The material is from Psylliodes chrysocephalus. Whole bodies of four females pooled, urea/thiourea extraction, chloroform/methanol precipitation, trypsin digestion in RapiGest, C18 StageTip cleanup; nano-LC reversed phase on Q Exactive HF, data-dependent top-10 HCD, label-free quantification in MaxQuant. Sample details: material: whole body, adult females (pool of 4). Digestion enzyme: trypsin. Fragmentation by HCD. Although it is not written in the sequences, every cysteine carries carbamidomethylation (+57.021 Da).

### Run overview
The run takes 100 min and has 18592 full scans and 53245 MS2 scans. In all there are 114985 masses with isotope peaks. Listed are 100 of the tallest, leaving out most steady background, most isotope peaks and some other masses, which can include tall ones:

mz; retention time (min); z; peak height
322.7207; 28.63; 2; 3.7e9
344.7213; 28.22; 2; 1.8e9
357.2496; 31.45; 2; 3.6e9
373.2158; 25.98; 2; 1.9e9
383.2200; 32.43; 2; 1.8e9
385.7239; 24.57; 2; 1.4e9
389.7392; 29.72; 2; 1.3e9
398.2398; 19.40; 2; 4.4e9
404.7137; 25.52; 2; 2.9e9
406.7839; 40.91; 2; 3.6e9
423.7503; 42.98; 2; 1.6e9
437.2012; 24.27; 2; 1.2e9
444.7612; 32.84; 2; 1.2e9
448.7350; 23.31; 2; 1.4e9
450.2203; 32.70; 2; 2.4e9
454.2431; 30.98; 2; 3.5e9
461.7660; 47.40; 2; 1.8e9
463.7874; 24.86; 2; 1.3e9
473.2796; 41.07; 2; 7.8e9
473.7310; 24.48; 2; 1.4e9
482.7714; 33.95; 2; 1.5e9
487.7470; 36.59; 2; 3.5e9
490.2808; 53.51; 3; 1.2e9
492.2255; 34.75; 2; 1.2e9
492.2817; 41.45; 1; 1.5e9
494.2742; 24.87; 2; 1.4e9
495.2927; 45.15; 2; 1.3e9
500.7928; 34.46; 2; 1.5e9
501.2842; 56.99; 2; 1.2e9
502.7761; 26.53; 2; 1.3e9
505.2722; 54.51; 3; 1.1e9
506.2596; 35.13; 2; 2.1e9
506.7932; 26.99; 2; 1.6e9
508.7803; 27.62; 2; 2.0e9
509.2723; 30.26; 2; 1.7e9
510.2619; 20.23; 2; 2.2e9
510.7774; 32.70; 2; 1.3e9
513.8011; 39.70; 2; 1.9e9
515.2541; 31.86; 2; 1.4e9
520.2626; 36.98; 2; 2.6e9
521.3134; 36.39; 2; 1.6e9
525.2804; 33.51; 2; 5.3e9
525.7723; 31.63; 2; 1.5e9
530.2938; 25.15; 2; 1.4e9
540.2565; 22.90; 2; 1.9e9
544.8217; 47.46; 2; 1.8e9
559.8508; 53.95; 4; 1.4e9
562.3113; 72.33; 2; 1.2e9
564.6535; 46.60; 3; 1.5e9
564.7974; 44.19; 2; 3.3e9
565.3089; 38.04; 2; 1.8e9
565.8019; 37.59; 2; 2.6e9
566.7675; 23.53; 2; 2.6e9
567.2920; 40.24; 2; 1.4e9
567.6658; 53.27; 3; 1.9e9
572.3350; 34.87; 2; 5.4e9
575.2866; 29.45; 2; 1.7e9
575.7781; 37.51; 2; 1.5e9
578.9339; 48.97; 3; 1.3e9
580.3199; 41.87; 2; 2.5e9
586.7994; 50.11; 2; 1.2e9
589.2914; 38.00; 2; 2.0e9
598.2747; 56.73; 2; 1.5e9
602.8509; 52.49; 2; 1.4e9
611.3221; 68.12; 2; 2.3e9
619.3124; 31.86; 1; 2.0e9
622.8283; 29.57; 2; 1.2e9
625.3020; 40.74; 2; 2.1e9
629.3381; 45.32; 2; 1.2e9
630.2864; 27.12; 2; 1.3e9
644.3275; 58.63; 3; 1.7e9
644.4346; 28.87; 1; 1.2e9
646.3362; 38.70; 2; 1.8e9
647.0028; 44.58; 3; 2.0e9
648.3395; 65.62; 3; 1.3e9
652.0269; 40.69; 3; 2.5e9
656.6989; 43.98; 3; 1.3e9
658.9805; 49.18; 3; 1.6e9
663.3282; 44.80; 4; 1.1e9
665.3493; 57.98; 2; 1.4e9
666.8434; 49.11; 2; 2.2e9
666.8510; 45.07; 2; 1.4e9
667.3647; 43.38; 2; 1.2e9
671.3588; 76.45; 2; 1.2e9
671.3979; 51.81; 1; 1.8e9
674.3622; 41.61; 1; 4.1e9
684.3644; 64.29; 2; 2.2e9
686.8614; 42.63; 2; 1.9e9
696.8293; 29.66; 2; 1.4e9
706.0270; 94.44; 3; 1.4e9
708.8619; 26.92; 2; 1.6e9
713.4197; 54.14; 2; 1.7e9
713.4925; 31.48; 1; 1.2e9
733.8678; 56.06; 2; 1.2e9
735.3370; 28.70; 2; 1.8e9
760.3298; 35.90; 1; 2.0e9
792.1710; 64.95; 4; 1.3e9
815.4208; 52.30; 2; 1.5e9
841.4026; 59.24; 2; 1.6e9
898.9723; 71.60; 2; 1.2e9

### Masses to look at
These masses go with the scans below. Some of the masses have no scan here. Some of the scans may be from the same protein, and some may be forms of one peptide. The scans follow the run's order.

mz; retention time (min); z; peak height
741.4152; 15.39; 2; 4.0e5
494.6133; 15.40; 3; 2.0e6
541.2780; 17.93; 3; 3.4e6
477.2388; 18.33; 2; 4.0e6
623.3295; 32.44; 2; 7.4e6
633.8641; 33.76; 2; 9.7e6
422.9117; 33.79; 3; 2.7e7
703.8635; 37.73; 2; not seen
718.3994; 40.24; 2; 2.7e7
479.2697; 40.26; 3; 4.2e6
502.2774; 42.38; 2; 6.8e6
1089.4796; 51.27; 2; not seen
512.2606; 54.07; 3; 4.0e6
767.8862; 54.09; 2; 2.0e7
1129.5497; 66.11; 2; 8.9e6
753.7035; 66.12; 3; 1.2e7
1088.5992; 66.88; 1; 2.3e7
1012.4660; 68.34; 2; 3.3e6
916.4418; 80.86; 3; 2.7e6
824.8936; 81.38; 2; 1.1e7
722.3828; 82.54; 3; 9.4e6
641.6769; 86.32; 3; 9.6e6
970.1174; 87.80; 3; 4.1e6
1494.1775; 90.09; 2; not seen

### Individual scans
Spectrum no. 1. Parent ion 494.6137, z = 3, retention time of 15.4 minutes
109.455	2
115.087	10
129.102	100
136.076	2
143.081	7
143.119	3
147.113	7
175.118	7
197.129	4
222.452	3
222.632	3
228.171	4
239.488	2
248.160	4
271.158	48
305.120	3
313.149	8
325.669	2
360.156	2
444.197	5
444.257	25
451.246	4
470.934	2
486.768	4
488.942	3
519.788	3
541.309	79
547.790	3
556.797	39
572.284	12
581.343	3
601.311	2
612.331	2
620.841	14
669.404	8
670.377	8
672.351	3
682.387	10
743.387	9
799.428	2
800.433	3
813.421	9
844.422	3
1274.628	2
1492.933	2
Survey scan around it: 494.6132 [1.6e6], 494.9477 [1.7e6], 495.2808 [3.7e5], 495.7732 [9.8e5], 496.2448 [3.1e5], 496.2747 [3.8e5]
Hits:
#1 AAVKPNTMKPPATR (99%)
Explained peaks: y5+ at 541.31, y5++ at 271.16, y10++ at 556.80, y4+ at 444.26, y11++ at 620.84, int PNTMK at 572.28, b7+ at 682.39, a2+ at 115.09, b8+ at 813.42, y6+ at 669.40, int PNT at 313.15, y12++ at 670.38, y1+ at 175.12, b2+ at 143.08, int VK at 228.17, y8++ at 451.25, y4++ at 222.63, precursor-NH3+++ at 488.94, b6+ at 581.34, y7+ at 800.43, b10++ at 519.79, y10-H2O++ at 547.79, y11-NH3++ at 612.33, y13+++ at 470.93

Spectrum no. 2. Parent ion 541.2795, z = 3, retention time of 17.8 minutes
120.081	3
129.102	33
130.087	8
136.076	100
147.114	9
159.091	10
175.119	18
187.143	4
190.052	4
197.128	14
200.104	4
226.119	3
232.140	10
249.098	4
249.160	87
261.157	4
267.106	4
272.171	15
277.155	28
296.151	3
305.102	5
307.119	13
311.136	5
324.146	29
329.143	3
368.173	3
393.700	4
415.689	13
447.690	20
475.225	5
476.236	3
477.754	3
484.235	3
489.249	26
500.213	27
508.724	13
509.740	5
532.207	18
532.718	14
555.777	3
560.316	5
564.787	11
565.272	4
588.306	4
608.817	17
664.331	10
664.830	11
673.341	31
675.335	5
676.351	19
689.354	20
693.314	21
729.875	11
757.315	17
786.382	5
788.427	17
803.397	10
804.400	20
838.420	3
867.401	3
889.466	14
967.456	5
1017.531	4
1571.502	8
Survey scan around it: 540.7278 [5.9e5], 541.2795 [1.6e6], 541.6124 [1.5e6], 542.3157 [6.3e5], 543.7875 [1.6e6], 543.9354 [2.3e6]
Hits:
#1 YLEAQQTVEEQKR (99%)
Explained peaks: immonium Y at 136.08, a2+ at 249.16, y11++ at 673.34, b2+ at 277.16, y5+ at 689.35, y1+ at 175.12, y6+ at 788.43, y10++ at 608.82, y7+ at 889.47, y9-NH3++ at 564.79, y11-NH3++ at 664.83, y12++ at 729.88, y11-H2O++ at 664.33, y4+ at 560.32, int EAQ-H2O at 311.14, y8+ at 1017.53, int AQ at 200.10, int EAQ at 329.14

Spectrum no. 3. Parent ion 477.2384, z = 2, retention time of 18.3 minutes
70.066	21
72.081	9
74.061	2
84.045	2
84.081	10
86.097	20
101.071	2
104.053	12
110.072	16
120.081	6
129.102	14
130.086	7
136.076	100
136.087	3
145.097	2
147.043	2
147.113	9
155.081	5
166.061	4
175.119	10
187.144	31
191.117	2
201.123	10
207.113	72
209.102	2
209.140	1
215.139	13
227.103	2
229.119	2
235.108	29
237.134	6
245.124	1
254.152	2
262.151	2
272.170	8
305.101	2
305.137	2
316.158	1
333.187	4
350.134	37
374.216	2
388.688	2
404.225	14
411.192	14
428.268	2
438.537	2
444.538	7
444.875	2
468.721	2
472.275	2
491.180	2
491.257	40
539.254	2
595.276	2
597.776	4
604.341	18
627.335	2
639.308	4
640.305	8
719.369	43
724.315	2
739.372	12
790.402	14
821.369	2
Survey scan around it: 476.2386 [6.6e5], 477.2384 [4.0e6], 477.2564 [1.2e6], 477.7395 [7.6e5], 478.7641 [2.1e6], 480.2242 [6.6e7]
Hits:
#1 YADLSAASR (99%)
Explained peaks: immonium Y at 136.08, a2+ at 207.11, y7+ at 719.37, y5+ at 491.26, b3+ at 350.13, b2+ at 235.11, immonium L/I at 86.10, y6+ at 604.34, y4+ at 404.23, y8+ at 790.40, y1+ at 175.12, int LS at 201.12, y3+ at 333.19, precursor-NH3++ at 468.72, int DL at 229.12, y2+ at 262.15, y3-NH3+ at 316.16, y2-NH3+ at 245.12

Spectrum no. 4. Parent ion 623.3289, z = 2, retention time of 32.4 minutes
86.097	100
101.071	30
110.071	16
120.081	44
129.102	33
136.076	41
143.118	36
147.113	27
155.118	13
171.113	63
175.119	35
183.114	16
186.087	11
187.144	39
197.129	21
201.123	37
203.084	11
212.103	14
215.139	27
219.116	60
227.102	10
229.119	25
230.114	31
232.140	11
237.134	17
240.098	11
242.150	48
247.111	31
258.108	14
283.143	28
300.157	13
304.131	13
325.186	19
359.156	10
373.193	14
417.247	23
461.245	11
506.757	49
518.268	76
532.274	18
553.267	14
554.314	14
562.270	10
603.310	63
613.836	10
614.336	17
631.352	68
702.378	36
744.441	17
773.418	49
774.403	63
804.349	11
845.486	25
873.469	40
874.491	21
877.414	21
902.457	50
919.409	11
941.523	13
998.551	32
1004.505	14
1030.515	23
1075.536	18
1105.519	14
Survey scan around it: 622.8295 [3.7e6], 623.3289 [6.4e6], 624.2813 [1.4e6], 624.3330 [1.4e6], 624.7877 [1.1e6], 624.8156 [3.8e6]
Hits:
#1 VAAMVGQIDDVK (90%)
Explained peaks: immonium L/I at 86.10, y7+ at 774.40, b2+ at 171.11, b3+ at 242.15, y8+ at 873.47, a2+ at 143.12, y1-H2O+ at 129.10, immonium Q at 101.07, y1+ at 147.11, y10+ at 1075.54, b4+ at 373.19, y9+ at 1004.51
Likely interfering peptide: LTQEAVADLER/2 at m/z 622.83, with y1+ at 175.12, b2+ at 215.14, y3+ at 417.25, y4+ at 532.27, y5+ at 603.31, y6+ at 702.38, y7+ at 773.42, y8+ at 902.46, y9+ at 1030.52

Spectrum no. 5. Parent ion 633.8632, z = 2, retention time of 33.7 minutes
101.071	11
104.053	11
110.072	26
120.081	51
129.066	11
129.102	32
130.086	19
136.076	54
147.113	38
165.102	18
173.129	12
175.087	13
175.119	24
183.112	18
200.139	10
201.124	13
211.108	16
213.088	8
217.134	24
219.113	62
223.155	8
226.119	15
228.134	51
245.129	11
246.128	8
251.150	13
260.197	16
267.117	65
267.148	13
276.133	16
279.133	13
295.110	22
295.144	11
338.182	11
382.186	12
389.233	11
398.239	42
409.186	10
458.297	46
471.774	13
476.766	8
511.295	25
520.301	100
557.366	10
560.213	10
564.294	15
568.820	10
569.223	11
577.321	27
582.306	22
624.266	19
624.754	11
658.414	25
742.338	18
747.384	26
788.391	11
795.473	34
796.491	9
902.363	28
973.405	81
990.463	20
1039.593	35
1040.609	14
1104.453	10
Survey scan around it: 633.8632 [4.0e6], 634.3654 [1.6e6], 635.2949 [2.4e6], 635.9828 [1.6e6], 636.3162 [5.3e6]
Hits:
#1 INPFHTVPTLK (99%)
Explained peaks: y9++ at 520.30, b2+ at 228.13, immonium F at 120.08, y4+ at 458.30, y7++ at 398.24, y1+ at 147.11, y9+ at 1039.59, y7+ at 795.47, y1-H2O+ at 129.10, y10++ at 577.32, immonium H at 110.07, y9-H2O++ at 511.30, y6+ at 658.41, int PF-CO at 217.13, int PFHTV at 582.31, y1-NH3+ at 130.09, int TV-H2O at 183.11, b2-NH3+ at 211.11, y2+ at 260.20, int TV at 201.12, y8++ at 471.77, int TV-CO at 173.13, int PFH at 382.19, int PF at 245.13, y7-H2O++ at 389.23, int HTV at 338.18, a2+ at 200.14, y5+ at 557.37

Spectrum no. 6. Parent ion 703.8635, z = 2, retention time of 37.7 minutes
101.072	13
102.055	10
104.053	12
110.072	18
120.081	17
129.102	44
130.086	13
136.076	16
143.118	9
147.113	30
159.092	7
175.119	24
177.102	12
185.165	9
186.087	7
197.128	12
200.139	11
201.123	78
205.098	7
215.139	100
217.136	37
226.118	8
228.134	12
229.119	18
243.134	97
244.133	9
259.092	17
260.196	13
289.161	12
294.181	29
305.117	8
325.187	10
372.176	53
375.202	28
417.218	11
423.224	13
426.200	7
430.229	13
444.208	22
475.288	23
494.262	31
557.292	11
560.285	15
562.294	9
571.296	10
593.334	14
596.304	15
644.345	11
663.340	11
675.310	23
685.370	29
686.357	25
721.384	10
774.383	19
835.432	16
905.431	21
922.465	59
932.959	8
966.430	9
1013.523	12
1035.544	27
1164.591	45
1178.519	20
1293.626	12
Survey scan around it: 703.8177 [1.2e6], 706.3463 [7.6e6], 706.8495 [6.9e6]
Hits:
#1 IEELSNQVAEFK (99%)
Explained peaks: a2+ at 215.14, b2+ at 243.13, int LS at 201.12, y8+ at 922.47, b3+ at 372.18, y10+ at 1164.59, y1-H2O+ at 129.10, y4+ at 494.26, y1+ at 147.11, y2+ at 294.18, y9+ at 1035.54, int ELSN at 444.21, y8-NH3+ at 905.43, immonium F at 120.08, int EE at 259.09, y7+ at 835.43, y5+ at 593.33, y1-NH3+ at 130.09, immonium Q at 101.07, y3+ at 423.22, y11+ at 1293.63, int QV at 228.13, int QV-CO at 200.14, immonium E at 102.06, y6+ at 721.38

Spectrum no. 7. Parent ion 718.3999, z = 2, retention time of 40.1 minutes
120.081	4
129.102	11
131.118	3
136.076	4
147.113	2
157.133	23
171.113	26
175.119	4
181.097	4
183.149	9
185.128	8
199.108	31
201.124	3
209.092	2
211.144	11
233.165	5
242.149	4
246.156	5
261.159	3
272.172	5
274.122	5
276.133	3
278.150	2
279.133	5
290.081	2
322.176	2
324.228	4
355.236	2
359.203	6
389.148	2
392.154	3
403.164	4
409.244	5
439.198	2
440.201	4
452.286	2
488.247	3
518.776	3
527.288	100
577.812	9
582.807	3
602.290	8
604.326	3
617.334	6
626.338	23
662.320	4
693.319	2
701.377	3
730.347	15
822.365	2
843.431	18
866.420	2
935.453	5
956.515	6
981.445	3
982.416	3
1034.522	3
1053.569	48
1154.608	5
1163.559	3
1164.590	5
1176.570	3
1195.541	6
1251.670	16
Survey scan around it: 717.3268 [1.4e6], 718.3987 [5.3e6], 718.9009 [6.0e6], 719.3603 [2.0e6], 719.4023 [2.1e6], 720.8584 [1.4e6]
Hits:
#1 AIPTPLLQNESPR (99%)
Explained peaks: y9++ at 527.29, y9+ at 1053.57, int PT at 199.11, int PT-CO at 171.11, y11++ at 626.34, a2+ at 157.13, y7+ at 843.43, y11+ at 1251.67, y6+ at 730.35, int IP at 211.14, int IP-CO at 183.15, y10++ at 577.81, y5+ at 602.29, b2+ at 185.13, y3+ at 359.20, y8+ at 956.52, y11-H2O++ at 617.33, y2+ at 272.17, y10+ at 1154.61, int IPTP at 409.24, y1+ at 175.12, int PT-H2O at 181.10, int PLL at 324.23, int LQ at 242.15, y9-NH3++ at 518.78, y4+ at 488.25, int LLQ at 355.24, int PLLQ at 452.29
Likely interfering peptide: ICEVLECASDLK/2 at m/z 718.84, with y1+ at 147.11, b2+ at 274.12, b3+ at 403.16, y6+ at 693.32, y7+ at 822.37, y8+ at 935.45, y9+ at 1034.52, y10+ at 1163.56

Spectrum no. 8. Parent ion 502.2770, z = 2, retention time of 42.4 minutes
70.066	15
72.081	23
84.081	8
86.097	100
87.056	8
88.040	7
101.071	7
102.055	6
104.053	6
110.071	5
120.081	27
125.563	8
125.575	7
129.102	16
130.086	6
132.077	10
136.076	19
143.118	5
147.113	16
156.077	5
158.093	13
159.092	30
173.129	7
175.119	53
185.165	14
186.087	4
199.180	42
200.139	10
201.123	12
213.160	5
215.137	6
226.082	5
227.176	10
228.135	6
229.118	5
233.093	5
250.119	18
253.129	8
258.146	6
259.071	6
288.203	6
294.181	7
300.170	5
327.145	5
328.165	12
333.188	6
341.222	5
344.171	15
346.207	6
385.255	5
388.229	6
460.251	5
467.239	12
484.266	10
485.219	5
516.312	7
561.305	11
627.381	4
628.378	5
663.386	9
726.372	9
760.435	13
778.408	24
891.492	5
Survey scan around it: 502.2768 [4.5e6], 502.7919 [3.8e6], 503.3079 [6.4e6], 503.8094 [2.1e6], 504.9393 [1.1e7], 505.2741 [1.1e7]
Hits:
#1 NQPFDLIR picked at isotope +1 (90%)
Explained peaks: immonium L/I at 86.10, y1+ at 175.12, immonium F at 120.08, immonium P at 70.07, y1-NH3+ at 158.09, y6+ at 760.44, y5+ at 663.39, a1+ at 87.06, y4+ at 516.31, immonium D at 88.04, immonium Q at 101.07, y2+ at 288.20, b2-NH3+ at 226.08

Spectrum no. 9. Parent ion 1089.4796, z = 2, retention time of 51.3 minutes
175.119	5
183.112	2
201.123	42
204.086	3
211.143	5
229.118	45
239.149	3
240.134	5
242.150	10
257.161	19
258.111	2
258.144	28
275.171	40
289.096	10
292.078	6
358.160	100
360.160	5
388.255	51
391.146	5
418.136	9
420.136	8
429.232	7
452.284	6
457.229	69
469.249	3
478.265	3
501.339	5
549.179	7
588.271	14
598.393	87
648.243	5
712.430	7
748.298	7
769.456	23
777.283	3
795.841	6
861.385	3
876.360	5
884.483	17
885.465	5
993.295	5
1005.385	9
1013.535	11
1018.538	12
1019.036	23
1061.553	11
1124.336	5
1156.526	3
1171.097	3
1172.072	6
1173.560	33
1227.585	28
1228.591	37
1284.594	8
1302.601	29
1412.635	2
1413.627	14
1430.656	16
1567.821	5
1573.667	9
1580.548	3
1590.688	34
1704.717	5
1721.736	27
Hits:
#1 DIEVMCQECEDGNPIIQK (99%)
Explained peaks: b3+ at 358.16, y5+ at 598.39, b4+ at 457.23, y3+ at 388.26, b2+ at 229.12, a2+ at 201.12, y2+ at 275.17, y13+ at 1590.69, y10+ at 1173.56, y11+ at 1302.60, y2-NH3+ at 258.14, y14+ at 1721.74, y7+ at 769.46, y2-H2O+ at 257.16, y8+ at 884.48, y12+ at 1430.66, b5+ at 588.27, y12-NH3+ at 1413.63, y9+ at 1013.54, int IQ at 242.15, int CQ at 289.10, int CQE at 418.14, y13-NH3+ at 1573.67, y11-H2O+ at 1284.59, int MCQ at 420.14, int MCQE at 549.18, b6+ at 748.30, y6+ at 712.43, a4+ at 429.23, int MC at 292.08, y13++ at 795.84, int PIIQ at 452.28, y14-NH3+ at 1704.72, int EVM at 360.16, int VMC at 391.15, int PI at 211.14, b7+ at 876.36, y4+ at 501.34, y10-NH3+ at 1156.53, int QE at 258.11, y12-H2O+ at 1412.64

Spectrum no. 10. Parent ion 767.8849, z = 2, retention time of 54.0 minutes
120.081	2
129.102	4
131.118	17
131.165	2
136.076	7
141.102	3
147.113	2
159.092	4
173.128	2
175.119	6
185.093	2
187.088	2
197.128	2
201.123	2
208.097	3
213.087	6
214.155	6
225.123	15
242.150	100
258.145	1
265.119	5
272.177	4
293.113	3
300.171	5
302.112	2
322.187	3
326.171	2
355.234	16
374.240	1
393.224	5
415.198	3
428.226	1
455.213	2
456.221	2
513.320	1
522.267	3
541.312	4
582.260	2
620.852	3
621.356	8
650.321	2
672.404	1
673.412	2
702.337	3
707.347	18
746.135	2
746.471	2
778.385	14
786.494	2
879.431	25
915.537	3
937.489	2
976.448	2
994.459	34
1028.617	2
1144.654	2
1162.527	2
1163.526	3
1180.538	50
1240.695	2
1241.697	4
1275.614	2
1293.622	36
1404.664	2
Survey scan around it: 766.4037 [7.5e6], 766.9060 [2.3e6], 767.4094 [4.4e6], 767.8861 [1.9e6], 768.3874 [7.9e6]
Hits:
#1 LQIWDTAGQEAFR (99%)
Explained peaks: b2+ at 242.15, y10+ at 1180.54, y11+ at 1293.62, y9+ at 994.46, y8+ at 879.43, y6+ at 707.35, b3+ at 355.23, b2-NH3+ at 225.12, y7+ at 778.39, a2+ at 214.16, y1+ at 175.12, y3+ at 393.22, int IW at 300.17, immonium W at 159.09, int IW-CO at 272.18, b4+ at 541.31, y4+ at 522.27, y2+ at 322.19, int IWD at 415.20, y12-H2O++ at 702.34, y10-H2O+ M+1 at 1163.53, y10-H2O+ at 1162.53, immonium F at 120.08, y5+ at 650.32, int WD at 302.11, y9-H2O+ at 976.45, y12-NH3+ at 1404.66, y11-H2O+ at 1275.61, y10-NH3++ at 582.26, a4+ at 513.32, int QIW at 428.23

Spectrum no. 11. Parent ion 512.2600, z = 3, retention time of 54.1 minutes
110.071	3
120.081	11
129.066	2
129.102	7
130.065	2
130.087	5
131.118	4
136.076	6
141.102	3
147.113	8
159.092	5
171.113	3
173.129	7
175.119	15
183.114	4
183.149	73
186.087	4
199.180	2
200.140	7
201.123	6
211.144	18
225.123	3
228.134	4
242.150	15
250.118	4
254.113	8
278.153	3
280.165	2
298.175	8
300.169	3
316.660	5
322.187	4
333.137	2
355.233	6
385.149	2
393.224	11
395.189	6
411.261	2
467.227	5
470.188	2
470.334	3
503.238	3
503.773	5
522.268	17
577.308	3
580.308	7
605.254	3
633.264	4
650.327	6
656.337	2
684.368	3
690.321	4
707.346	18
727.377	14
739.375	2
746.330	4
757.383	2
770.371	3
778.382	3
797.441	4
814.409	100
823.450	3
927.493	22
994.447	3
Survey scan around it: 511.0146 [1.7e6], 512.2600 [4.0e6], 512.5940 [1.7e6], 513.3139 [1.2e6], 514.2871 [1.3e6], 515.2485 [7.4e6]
Same neutral mass as scan 10, in a different charge state and at about the same time. Recurring here: scan 10's y1+, y2+, y3+, y4+, y5+, y6+, y7+ and y9+.
Hits:
#1 LQIWDTAGQEAFR (99%)
Explained peaks: y6+ at 707.35, y4+ at 522.27, y1+ at 175.12, b2+ at 242.15, y3+ at 393.22, immonium F at 120.08, b3+ at 355.23, y5+ at 650.33, immonium W at 159.09, y5-H2O++ at 316.66, y2+ at 322.19, y6-NH3+ at 690.32, y7+ at 778.38, b2-NH3+ at 225.12, y9+ at 994.45, b5+ at 656.34, b6-H2O+ at 739.38, b6+ at 757.38

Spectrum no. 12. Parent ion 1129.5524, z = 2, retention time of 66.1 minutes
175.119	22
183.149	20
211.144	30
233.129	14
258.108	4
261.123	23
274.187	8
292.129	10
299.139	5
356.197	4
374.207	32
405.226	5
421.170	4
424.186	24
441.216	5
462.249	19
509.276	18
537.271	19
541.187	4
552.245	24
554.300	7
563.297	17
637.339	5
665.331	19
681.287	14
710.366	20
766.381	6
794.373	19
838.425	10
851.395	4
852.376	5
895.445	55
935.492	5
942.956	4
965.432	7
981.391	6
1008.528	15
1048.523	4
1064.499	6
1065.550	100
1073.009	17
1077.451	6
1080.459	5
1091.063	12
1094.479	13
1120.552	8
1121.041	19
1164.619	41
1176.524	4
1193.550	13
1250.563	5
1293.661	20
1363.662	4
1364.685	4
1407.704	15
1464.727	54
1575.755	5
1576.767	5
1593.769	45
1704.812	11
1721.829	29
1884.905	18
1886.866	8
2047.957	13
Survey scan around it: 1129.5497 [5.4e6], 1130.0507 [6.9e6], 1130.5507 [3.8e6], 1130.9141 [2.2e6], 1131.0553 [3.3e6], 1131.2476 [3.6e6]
Hits:
#1 LPYYQEGNEVGLGQFTGMVR (99%)
Explained peaks: y10+ at 1065.55, y8+ at 895.45, y14+ at 1464.73, y15+ at 1593.77, y11+ at 1164.62, b3+ at 374.21, b2+ at 211.14, y16+ at 1721.83, int PYY at 424.19, int PYYQ at 552.25, int PY at 261.12, y1+ at 175.12, a2+ at 183.15, y6+ at 710.37, y12+ at 1293.66, y4+ at 462.25, b6+ at 794.37, precursor-NH3++ at 1121.04, b4+ at 537.27, b5+ at 665.33, a4+ at 509.28, y17+ at 1884.91, y5+ at 563.30, y19++ at 1073.01, y9+ at 1008.53, y13+ at 1407.70, int PY-CO at 233.13, int PYYQE at 681.29, b10+ at 1193.55, y18+ at 2047.96, b9+ at 1094.48, y16-NH3+ at 1704.81, y7+ at 838.43, int YQ at 292.13, y2+ at 274.19, precursor-H2O++ at 1120.55, b8+ at 965.43, y19-NH3++ at 1064.50, b9-NH3+ at 1077.45, a6+ at 766.38, y15-H2O+ M+1 at 1576.77, b11+ at 1250.56, y15-H2O+ at 1575.76, y3+ at 405.23, a5+ at 637.34, int YQE at 421.17, b12+ at 1363.66, b3-H2O+ at 356.20, b7+ at 851.40, b10-NH3+ at 1176.52, y17++ at 942.96, int QE at 258.11, y10-NH3+ at 1048.52

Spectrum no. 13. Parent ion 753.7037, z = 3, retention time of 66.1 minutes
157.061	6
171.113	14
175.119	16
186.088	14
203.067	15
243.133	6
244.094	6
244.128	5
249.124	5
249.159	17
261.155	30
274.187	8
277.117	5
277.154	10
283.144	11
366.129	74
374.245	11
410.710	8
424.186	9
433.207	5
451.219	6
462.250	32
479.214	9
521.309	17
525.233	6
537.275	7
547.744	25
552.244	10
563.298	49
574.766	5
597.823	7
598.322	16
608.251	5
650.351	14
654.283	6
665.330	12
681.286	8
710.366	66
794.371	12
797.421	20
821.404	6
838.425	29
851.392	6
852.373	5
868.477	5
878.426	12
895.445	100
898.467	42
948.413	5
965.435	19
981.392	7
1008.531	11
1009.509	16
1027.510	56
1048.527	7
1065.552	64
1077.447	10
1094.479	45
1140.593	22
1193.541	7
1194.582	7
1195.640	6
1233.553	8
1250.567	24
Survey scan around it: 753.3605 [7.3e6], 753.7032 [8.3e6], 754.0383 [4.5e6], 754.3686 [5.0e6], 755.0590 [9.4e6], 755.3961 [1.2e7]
Hits:
#1 LPYYQEGNEVGLGQFTGMVR picked at isotope +1 (99%)
Explained peaks: y8+ at 895.45, y6+ at 710.37, y10+ at 1065.55, y5+ at 563.30, b9+ at 1094.48, y4+ at 462.25, y7+ at 838.43, b11+ at 1250.57, b8+ at 965.44, y1+ at 175.12, int GL at 171.11, int GQ at 186.09, b6+ at 794.37, y8-NH3+ at 878.43, b5+ at 665.33, y9+ at 1008.53, b9-NH3+ at 1077.45, int PYYQ at 552.24, int PYY at 424.19, y7-H2O++ at 410.71, int PYYQE at 681.29, y2+ at 274.19, b11-NH3+ at 1233.55, y10-NH3+ at 1048.53, b4+ at 537.28, b10+ at 1193.54, b7+ at 851.39, int NE at 244.09, y7-NH3+ at 821.40, int FT at 249.12, b8-NH3+ at 948.41

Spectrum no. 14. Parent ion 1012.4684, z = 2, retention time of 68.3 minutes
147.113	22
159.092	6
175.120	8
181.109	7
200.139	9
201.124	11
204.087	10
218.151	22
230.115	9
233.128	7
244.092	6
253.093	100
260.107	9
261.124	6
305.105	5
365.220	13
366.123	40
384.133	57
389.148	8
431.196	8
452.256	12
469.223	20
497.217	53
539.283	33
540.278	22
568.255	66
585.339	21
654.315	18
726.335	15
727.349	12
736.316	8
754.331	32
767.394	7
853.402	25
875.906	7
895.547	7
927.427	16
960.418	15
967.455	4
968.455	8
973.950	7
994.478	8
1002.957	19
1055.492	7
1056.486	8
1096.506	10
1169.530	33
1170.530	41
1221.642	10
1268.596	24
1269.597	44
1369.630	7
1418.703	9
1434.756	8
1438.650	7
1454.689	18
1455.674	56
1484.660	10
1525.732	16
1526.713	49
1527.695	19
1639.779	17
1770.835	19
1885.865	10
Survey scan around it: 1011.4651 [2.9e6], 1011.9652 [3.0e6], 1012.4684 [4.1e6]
Hits:
#1 HDMLAWVNQCLDSSFAK picked at isotope +2 (98%)
Explained peaks: b2+ at 253.09, b5+ at 568.26, b3+ at 384.13, b4+ at 497.22, y11+ M+1 at 1269.60, y10+ M+1 at 1170.53, b3-H2O+ at 366.12, y10+ at 1169.53, y5+ at 539.28, b6+ at 754.33, b7+ at 853.40, y11+ at 1268.60, y1+ at 147.11, y2+ at 218.15, a4+ at 469.22, precursor-NH3++ at 1002.96, y12+ at 1454.69, y6+ at 654.32, y13+ at 1525.73, y8+ at 927.43, a6+ at 726.34, y3+ at 365.22, y4+ at 452.26, y2-NH3+ at 201.12, y2-H2O+ at 200.14, y9+ M+1 at 1056.49, int DMLA at 431.20, b6-H2O+ at 736.32, b8+ M+1 at 968.46, int CLD at 389.15, y7+ at 767.39, y9+ at 1055.49, immonium W at 159.09, b8+ at 967.46

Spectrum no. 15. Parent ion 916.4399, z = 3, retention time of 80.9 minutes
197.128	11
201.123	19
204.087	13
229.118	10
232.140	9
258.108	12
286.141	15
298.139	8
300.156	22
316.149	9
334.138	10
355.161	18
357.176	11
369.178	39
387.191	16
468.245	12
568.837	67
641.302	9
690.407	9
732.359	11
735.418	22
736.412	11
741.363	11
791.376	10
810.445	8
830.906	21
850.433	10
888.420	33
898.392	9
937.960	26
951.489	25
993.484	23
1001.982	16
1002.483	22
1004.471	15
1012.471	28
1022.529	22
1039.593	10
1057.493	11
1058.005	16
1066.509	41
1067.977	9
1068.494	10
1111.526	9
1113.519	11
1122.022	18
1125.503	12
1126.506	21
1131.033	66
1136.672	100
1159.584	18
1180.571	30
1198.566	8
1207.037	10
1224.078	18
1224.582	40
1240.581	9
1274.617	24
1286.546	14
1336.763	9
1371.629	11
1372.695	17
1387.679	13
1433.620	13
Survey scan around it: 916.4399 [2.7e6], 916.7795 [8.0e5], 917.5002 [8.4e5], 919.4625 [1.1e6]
Hits:
#1 ADLSVEEQVDCLIDHATDYNLLGR picked at isotope +1 (99%)
Explained peaks: y19++ at 1131.03, y18++ at 1066.51, y21++ M+1 at 1224.58, b4-H2O+ at 369.18, y15++ at 888.42, y20++ at 1180.57, y16++ at 937.96, y8+ at 951.49, y11+ at 1274.62, y17-NH3++ at 993.48, b3+ at 300.16, y6+ at 735.42, y17++ M+1 at 1002.48, y9+ at 1022.53, y14++ at 830.91, int LS at 201.12, y19-H2O++ at 1122.02, y21++ at 1224.08, y10+ at 1159.58, y18-NH3++ at 1058.01, y17++ at 1001.98, b4+ at 387.19, y12+ at 1387.68, int EQ at 258.11, b5-H2O+ at 468.25, y18-H2O++ at 1057.49, int EQV at 357.18, int DL at 229.12, b10-H2O+ at 1068.49, y7+ at 850.43, y2+ at 232.14, int DLS at 316.15, int DLS-H2O at 298.14

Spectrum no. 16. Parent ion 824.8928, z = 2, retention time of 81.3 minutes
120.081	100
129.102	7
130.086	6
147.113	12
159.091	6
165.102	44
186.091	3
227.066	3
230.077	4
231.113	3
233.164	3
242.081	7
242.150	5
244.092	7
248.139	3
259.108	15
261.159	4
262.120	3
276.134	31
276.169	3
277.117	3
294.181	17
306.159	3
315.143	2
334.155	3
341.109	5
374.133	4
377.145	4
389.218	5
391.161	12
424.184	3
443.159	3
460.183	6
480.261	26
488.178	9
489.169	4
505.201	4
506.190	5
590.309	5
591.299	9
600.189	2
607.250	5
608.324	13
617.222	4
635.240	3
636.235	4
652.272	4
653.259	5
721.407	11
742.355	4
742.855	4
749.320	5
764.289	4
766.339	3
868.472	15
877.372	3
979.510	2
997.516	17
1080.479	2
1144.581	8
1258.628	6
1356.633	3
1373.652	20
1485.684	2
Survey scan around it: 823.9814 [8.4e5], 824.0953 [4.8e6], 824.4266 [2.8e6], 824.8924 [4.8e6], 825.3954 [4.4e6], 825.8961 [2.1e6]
Hits:
#1 FQDNFEFLQWFK (99%)
Explained peaks: immonium F at 120.08, b2+ at 276.13, y3+ at 480.26, y10+ at 1373.65, y2+ at 294.18, y7+ at 997.52, b2-NH3+ at 259.11, y6+ at 868.47, y4+ at 608.32, b3+ at 391.16, y1+ at 147.11, y5+ at 721.41, y4-NH3+ at 591.30, b4-NH3+ at 488.18, y8+ at 1144.58, y1-H2O+ at 129.10, int QD at 244.09, y1-NH3+ at 130.09, y9+ at 1258.63, immonium W at 159.09, y4-H2O+ at 590.31, int DNFE at 506.19, int FLQ at 389.22, int LQ at 242.15, int DNF at 377.15, b4+ at 505.20, b3-NH3+ at 374.13, int DN at 230.08, y11-H2O++ M+1 at 742.86, int FL at 261.16, b6-NH3+ at 764.29, b5+ at 652.27, y11-H2O++ at 742.36, int WF-CO at 306.16, int FL-CO at 233.16, int FE at 277.12, y10-NH3+ at 1356.63, b5-NH3+ at 635.24, int WF at 334.16, int FEF at 424.18, int NF at 262.12, y2-H2O+ at 276.17, a2+ at 248.14, int QW at 315.14, y7-H2O+ at 979.51

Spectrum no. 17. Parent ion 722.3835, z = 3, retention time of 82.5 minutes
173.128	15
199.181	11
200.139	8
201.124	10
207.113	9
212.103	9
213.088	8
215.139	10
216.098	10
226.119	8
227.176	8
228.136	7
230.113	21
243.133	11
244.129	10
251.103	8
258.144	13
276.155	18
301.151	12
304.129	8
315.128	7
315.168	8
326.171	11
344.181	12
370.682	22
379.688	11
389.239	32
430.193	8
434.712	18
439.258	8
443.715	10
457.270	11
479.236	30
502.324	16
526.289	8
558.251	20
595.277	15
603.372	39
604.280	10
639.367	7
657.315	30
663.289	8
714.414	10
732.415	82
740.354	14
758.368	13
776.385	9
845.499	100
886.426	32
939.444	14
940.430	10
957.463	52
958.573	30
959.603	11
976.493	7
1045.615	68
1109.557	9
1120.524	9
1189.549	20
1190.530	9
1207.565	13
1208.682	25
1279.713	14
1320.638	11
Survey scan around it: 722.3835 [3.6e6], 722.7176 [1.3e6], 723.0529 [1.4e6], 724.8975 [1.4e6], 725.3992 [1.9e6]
Hits:
#1 DKADQVTQAYSLLETLLEK (99%)
Explained peaks: y7+ at 845.50, y6+ at 732.42, y9+ at 1045.62, b9+ at 957.46, y5+ at 603.37, y3+ at 389.24, b8+ at 886.43, y8+ at 958.57, b6+ at 657.32, b9++ at 479.24, y10+ at 1208.68, b7-H2O++ at 370.68, int TQ at 230.11, b11-H2O+ at 1189.55, b5+ at 558.25, y2+ at 276.16, b8-H2O++ at 434.71, y4+ at 502.32, b11-H2O++ at 595.28, int VT-CO at 173.13, y11+ at 1279.71, b9-H2O+ at 939.44, b7-H2O+ at 740.35, b11+ at 1207.57, b7+ at 758.37, y2-H2O+ at 258.14, int TQA at 301.15, int LET at 344.18, int LET-H2O at 326.17, b7++ at 379.69, int LE at 243.13, b12+ at 1320.64, int LL-CO at 199.18, b11++ at 604.28, b2+ at 244.13, b9-NH3+ at 940.43, int TL at 215.14, int VT at 201.12, b8++ at 443.72, int TQ-H2O at 212.10, b11-NH3+ at 1190.53, b10+ at 1120.52, b4+ at 430.19, int LL at 227.18, b2-H2O+ at 226.12, int KA at 200.14, int YS at 251.10, b3+ at 315.17, int QV at 228.14, int ADQ at 315.13

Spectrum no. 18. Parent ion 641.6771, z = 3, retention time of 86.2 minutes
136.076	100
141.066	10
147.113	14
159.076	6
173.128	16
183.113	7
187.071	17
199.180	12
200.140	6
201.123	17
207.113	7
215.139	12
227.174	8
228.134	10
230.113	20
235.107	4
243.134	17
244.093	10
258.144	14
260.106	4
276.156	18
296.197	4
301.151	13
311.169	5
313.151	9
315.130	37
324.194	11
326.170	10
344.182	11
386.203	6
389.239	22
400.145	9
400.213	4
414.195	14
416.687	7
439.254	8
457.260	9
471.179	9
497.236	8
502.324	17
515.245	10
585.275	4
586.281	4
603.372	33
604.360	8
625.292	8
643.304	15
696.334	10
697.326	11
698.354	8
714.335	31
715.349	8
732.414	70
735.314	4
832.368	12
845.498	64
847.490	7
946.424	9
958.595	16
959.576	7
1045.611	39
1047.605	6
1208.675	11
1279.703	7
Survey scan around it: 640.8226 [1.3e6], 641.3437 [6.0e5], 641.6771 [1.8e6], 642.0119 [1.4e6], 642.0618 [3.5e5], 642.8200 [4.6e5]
Hits:
#1 ADQVTQAYSLLETLLEK picked at isotope +1 (99%)
Explained peaks: immonium Y at 136.08, y6+ at 732.41, y7+ at 845.50, y9+ at 1045.61, b3+ at 315.13, y5+ at 603.37, b7+ at 714.34, y3+ at 389.24, int TQ at 230.11, y2+ at 276.16, b2+ at 187.07, y4+ at 502.32, int LE at 243.13, int VT at 201.12, int VT-CO at 173.13, b6+ at 643.30, y2-H2O+ at 258.14, y1+ at 147.11, b4+ at 414.20, int TQA at 301.15, int TL at 215.14, int LL-CO at 199.18, y10+ at 1208.68, int LET at 344.18, int DQ at 244.09, int LET-H2O at 326.17, b7-H2O+ at 696.33, int QV at 228.13, b5+ at 515.25, b9-H2O+ at 946.42, b5-H2O+ at 497.24, b6-H2O+ at 625.29, int LL at 227.17, int AY-CO at 207.11, int VT-H2O at 183.11, y11+ at 1279.70, a2+ at 159.08, int QV-CO at 200.14, a4+ at 386.20, int AY at 235.11

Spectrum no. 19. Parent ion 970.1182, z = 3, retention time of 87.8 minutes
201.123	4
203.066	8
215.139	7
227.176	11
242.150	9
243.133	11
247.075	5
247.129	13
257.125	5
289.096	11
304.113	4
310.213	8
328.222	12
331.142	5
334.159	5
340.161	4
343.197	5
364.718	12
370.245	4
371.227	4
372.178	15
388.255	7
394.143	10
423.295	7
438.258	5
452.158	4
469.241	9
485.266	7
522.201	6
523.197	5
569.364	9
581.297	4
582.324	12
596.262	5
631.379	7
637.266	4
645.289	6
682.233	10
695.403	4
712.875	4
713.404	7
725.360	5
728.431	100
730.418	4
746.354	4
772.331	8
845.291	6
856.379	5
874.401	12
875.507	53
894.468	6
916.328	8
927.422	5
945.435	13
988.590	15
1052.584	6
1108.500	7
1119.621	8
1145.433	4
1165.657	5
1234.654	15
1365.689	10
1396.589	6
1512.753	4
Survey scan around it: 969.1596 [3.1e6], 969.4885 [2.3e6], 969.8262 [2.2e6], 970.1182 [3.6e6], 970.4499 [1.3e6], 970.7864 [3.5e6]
Hits:
#1 IEELCTGAAYCQFMDMLFPGSVQLK (99%)
Explained peaks: y7+ at 728.43, y8+ at 875.51, y9+ at 988.59, b3+ at 372.18, y11+ at 1234.65, b9+ at 945.44, int PGSVQL at 582.32, b8+ at 874.40, y7++ at 364.72, b2+ at 243.13, int CQ at 289.10, y12+ at 1365.69, int FMD at 394.14, int PGSVQ at 469.24, int QL at 242.15, y10+ at 1119.62, y3+ at 388.26, a2+ at 215.14, b4+ at 485.27, y6+ at 631.38, b10+ at 1108.50, b5+ at 645.29, b12+ at 1396.59, int QFMD at 522.20, int MD at 247.08, b9-H2O+ at 927.42, y8++ at 438.26, b8-H2O+ at 856.38, int AYCQ at 523.20, y3-H2O+ at 370.25, y3-NH3+ at 371.23, y13+ at 1512.75, int YCQ at 452.16
Likely interfering peptide: IITIQGSPNQIQMAQYLLQQSTDSDL/3 at m/z 969.16, with b2+ at 227.18, y2+ at 247.13, b3+ at 328.22, y3+ at 334.16, b5+ at 569.36, y6+ at 637.27, b11+ at 1165.66

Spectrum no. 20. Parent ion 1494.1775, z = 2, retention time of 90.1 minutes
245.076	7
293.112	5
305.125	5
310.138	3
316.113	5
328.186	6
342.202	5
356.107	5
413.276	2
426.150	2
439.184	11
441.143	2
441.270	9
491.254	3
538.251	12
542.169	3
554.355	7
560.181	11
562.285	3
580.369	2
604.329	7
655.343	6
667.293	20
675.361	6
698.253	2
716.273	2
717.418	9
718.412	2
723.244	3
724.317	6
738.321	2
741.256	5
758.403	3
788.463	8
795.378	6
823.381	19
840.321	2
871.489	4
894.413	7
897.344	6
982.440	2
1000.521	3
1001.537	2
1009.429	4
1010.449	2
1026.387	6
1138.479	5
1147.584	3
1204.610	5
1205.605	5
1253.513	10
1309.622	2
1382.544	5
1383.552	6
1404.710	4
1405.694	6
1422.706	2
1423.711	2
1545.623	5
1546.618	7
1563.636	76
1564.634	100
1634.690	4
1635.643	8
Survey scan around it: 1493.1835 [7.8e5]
Hits:
#1 ILDVLYATEEGFAPPDEVEGVGEEDEY picked at isotope +2 (99%)
Explained peaks: y14+ M+1 at 1564.63, y14+ at 1563.64, int PPDEVE at 667.29, int PPDEV at 538.25, int PPDE at 439.18, b4+ at 441.27, b6+ at 717.42, b7+ at 788.46, y14-H2O+ M+1 at 1546.62, b5+ at 554.36, y8+ at 897.34, y9+ at 1026.39, int LDV at 328.19, b11+ M+1 at 1205.61, y6+ at 741.26, b3+ at 342.20, y2-H2O+ at 293.11, y14-H2O+ at 1545.62, int EEG at 316.11, b11+ at 1204.61, b13-H2O+ at 1404.71, b8-H2O+ at 871.49, y6-H2O+ at 723.24, b10+ at 1147.58, int PPD at 310.14, b9-H2O+ at 1000.52, b13+ M+1 at 1423.71, a4+ at 413.28, y3+ at 426.15, y7+ at 840.32, b13+ at 1422.71

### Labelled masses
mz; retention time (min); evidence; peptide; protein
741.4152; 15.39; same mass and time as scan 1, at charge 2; AAVKPNTMKPPATR; Microtubule-associated protein RP/EB family member 1 (A0A9P0CF06)
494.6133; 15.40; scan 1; AAVKPNTMKPPATR; Microtubule-associated protein RP/EB family member 1 (A0A9P0CF06)
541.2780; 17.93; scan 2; YLEAQQTVEEQKR; Uncharacterized protein (A0A9P0D0I3)
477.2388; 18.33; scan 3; YADLSAASR; Glutathione S-transferase (A0A9P0CW63)
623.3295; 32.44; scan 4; VAAMVGQIDDVK; Uncharacterized protein (A0A9P0D0I3)
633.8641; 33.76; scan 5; INPFHTVPTLK; Glutathione S-transferase (A0A9P0CW63)
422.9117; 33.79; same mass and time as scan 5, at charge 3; INPFHTVPTLK; Glutathione S-transferase (A0A9P0CW63)
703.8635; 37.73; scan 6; IEELSNQVAEFK; Microtubule-associated protein RP/EB family member 1 (A0A9P0CF06)
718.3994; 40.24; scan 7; AIPTPLLQNESPR; Microtubule-associated protein RP/EB family member 1 (A0A9P0CF06)
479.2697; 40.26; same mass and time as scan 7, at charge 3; AIPTPLLQNESPR; Microtubule-associated protein RP/EB family member 1 (A0A9P0CF06)
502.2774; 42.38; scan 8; NQPFDLIR picked at isotope +1; Uncharacterized protein (A0A9P0D0I3)
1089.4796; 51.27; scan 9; DIEVMCQECEDGNPIIQK; Microtubule-associated protein RP/EB family member 1 (A0A9P0CF06)
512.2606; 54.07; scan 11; LQIWDTAGQEAFR; Ras-related protein Rab-2A (A0A9P0D4Z3)
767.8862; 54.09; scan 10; LQIWDTAGQEAFR; Ras-related protein Rab-2A (A0A9P0D4Z3)
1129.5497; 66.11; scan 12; LPYYQEGNEVGLGQFTGMVR; Glutathione S-transferase (A0A9P0CW63)
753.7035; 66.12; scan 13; LPYYQEGNEVGLGQFTGMVR picked at isotope +1; Glutathione S-transferase (A0A9P0CW63)
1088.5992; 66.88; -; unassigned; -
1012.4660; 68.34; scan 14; HDMLAWVNQCLDSSFAK picked at isotope +2; Microtubule-associated protein RP/EB family member 1 (A0A9P0CF06)
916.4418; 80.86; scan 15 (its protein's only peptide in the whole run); ADLSVEEQVDCLIDHATDYNLLGR picked at isotope +1; DNA-dependent protein kinase catalytic subunit (A0A9P0CPV5) (rests on one peptide)
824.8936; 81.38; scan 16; FQDNFEFLQWFK; Microtubule-associated protein RP/EB family member 1 (A0A9P0CF06)
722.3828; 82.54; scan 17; DKADQVTQAYSLLETLLEK; Glutathione S-transferase (A0A9P0CW63)
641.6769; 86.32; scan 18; ADQVTQAYSLLETLLEK picked at isotope +1; Glutathione S-transferase (A0A9P0CW63)
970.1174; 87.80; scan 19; IEELCTGAAYCQFMDMLFPGSVQLK; Microtubule-associated protein RP/EB family member 1 (A0A9P0CF06)
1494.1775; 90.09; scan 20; ILDVLYATEEGFAPPDEVEGVGEEDEY picked at isotope +2; Microtubule-associated protein RP/EB family member 1 (A0A9P0CF06)

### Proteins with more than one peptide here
- Scans 1, 6, 7, 9, 14, 16, 19 and 20: 8 peptides of Microtubule-associated protein RP/EB family member 1 (PSYICH_LOCUS1335, A0A9P0CF06). These scans cover residues 18-59, 101-112, 153-165, 181-194, 203-214 and 233-277 of its 277 residues.
- Scans 2, 4 and 8: 3 peptides of Uncharacterized protein (PSYICH_LOCUS10263, A0A9P0D0I3). These scans cover residues 75-82, 773-785 and 861-872 of its 1050 residues.
- Scans 3, 5, 12, 13, 17 and 18: 5 peptides of Glutathione S-transferase (PSYICH_LOCUS7265, A0A9P0CW63). These scans cover residues 7-15, 48-58, 128-146 and 193-212 of its 216 residues.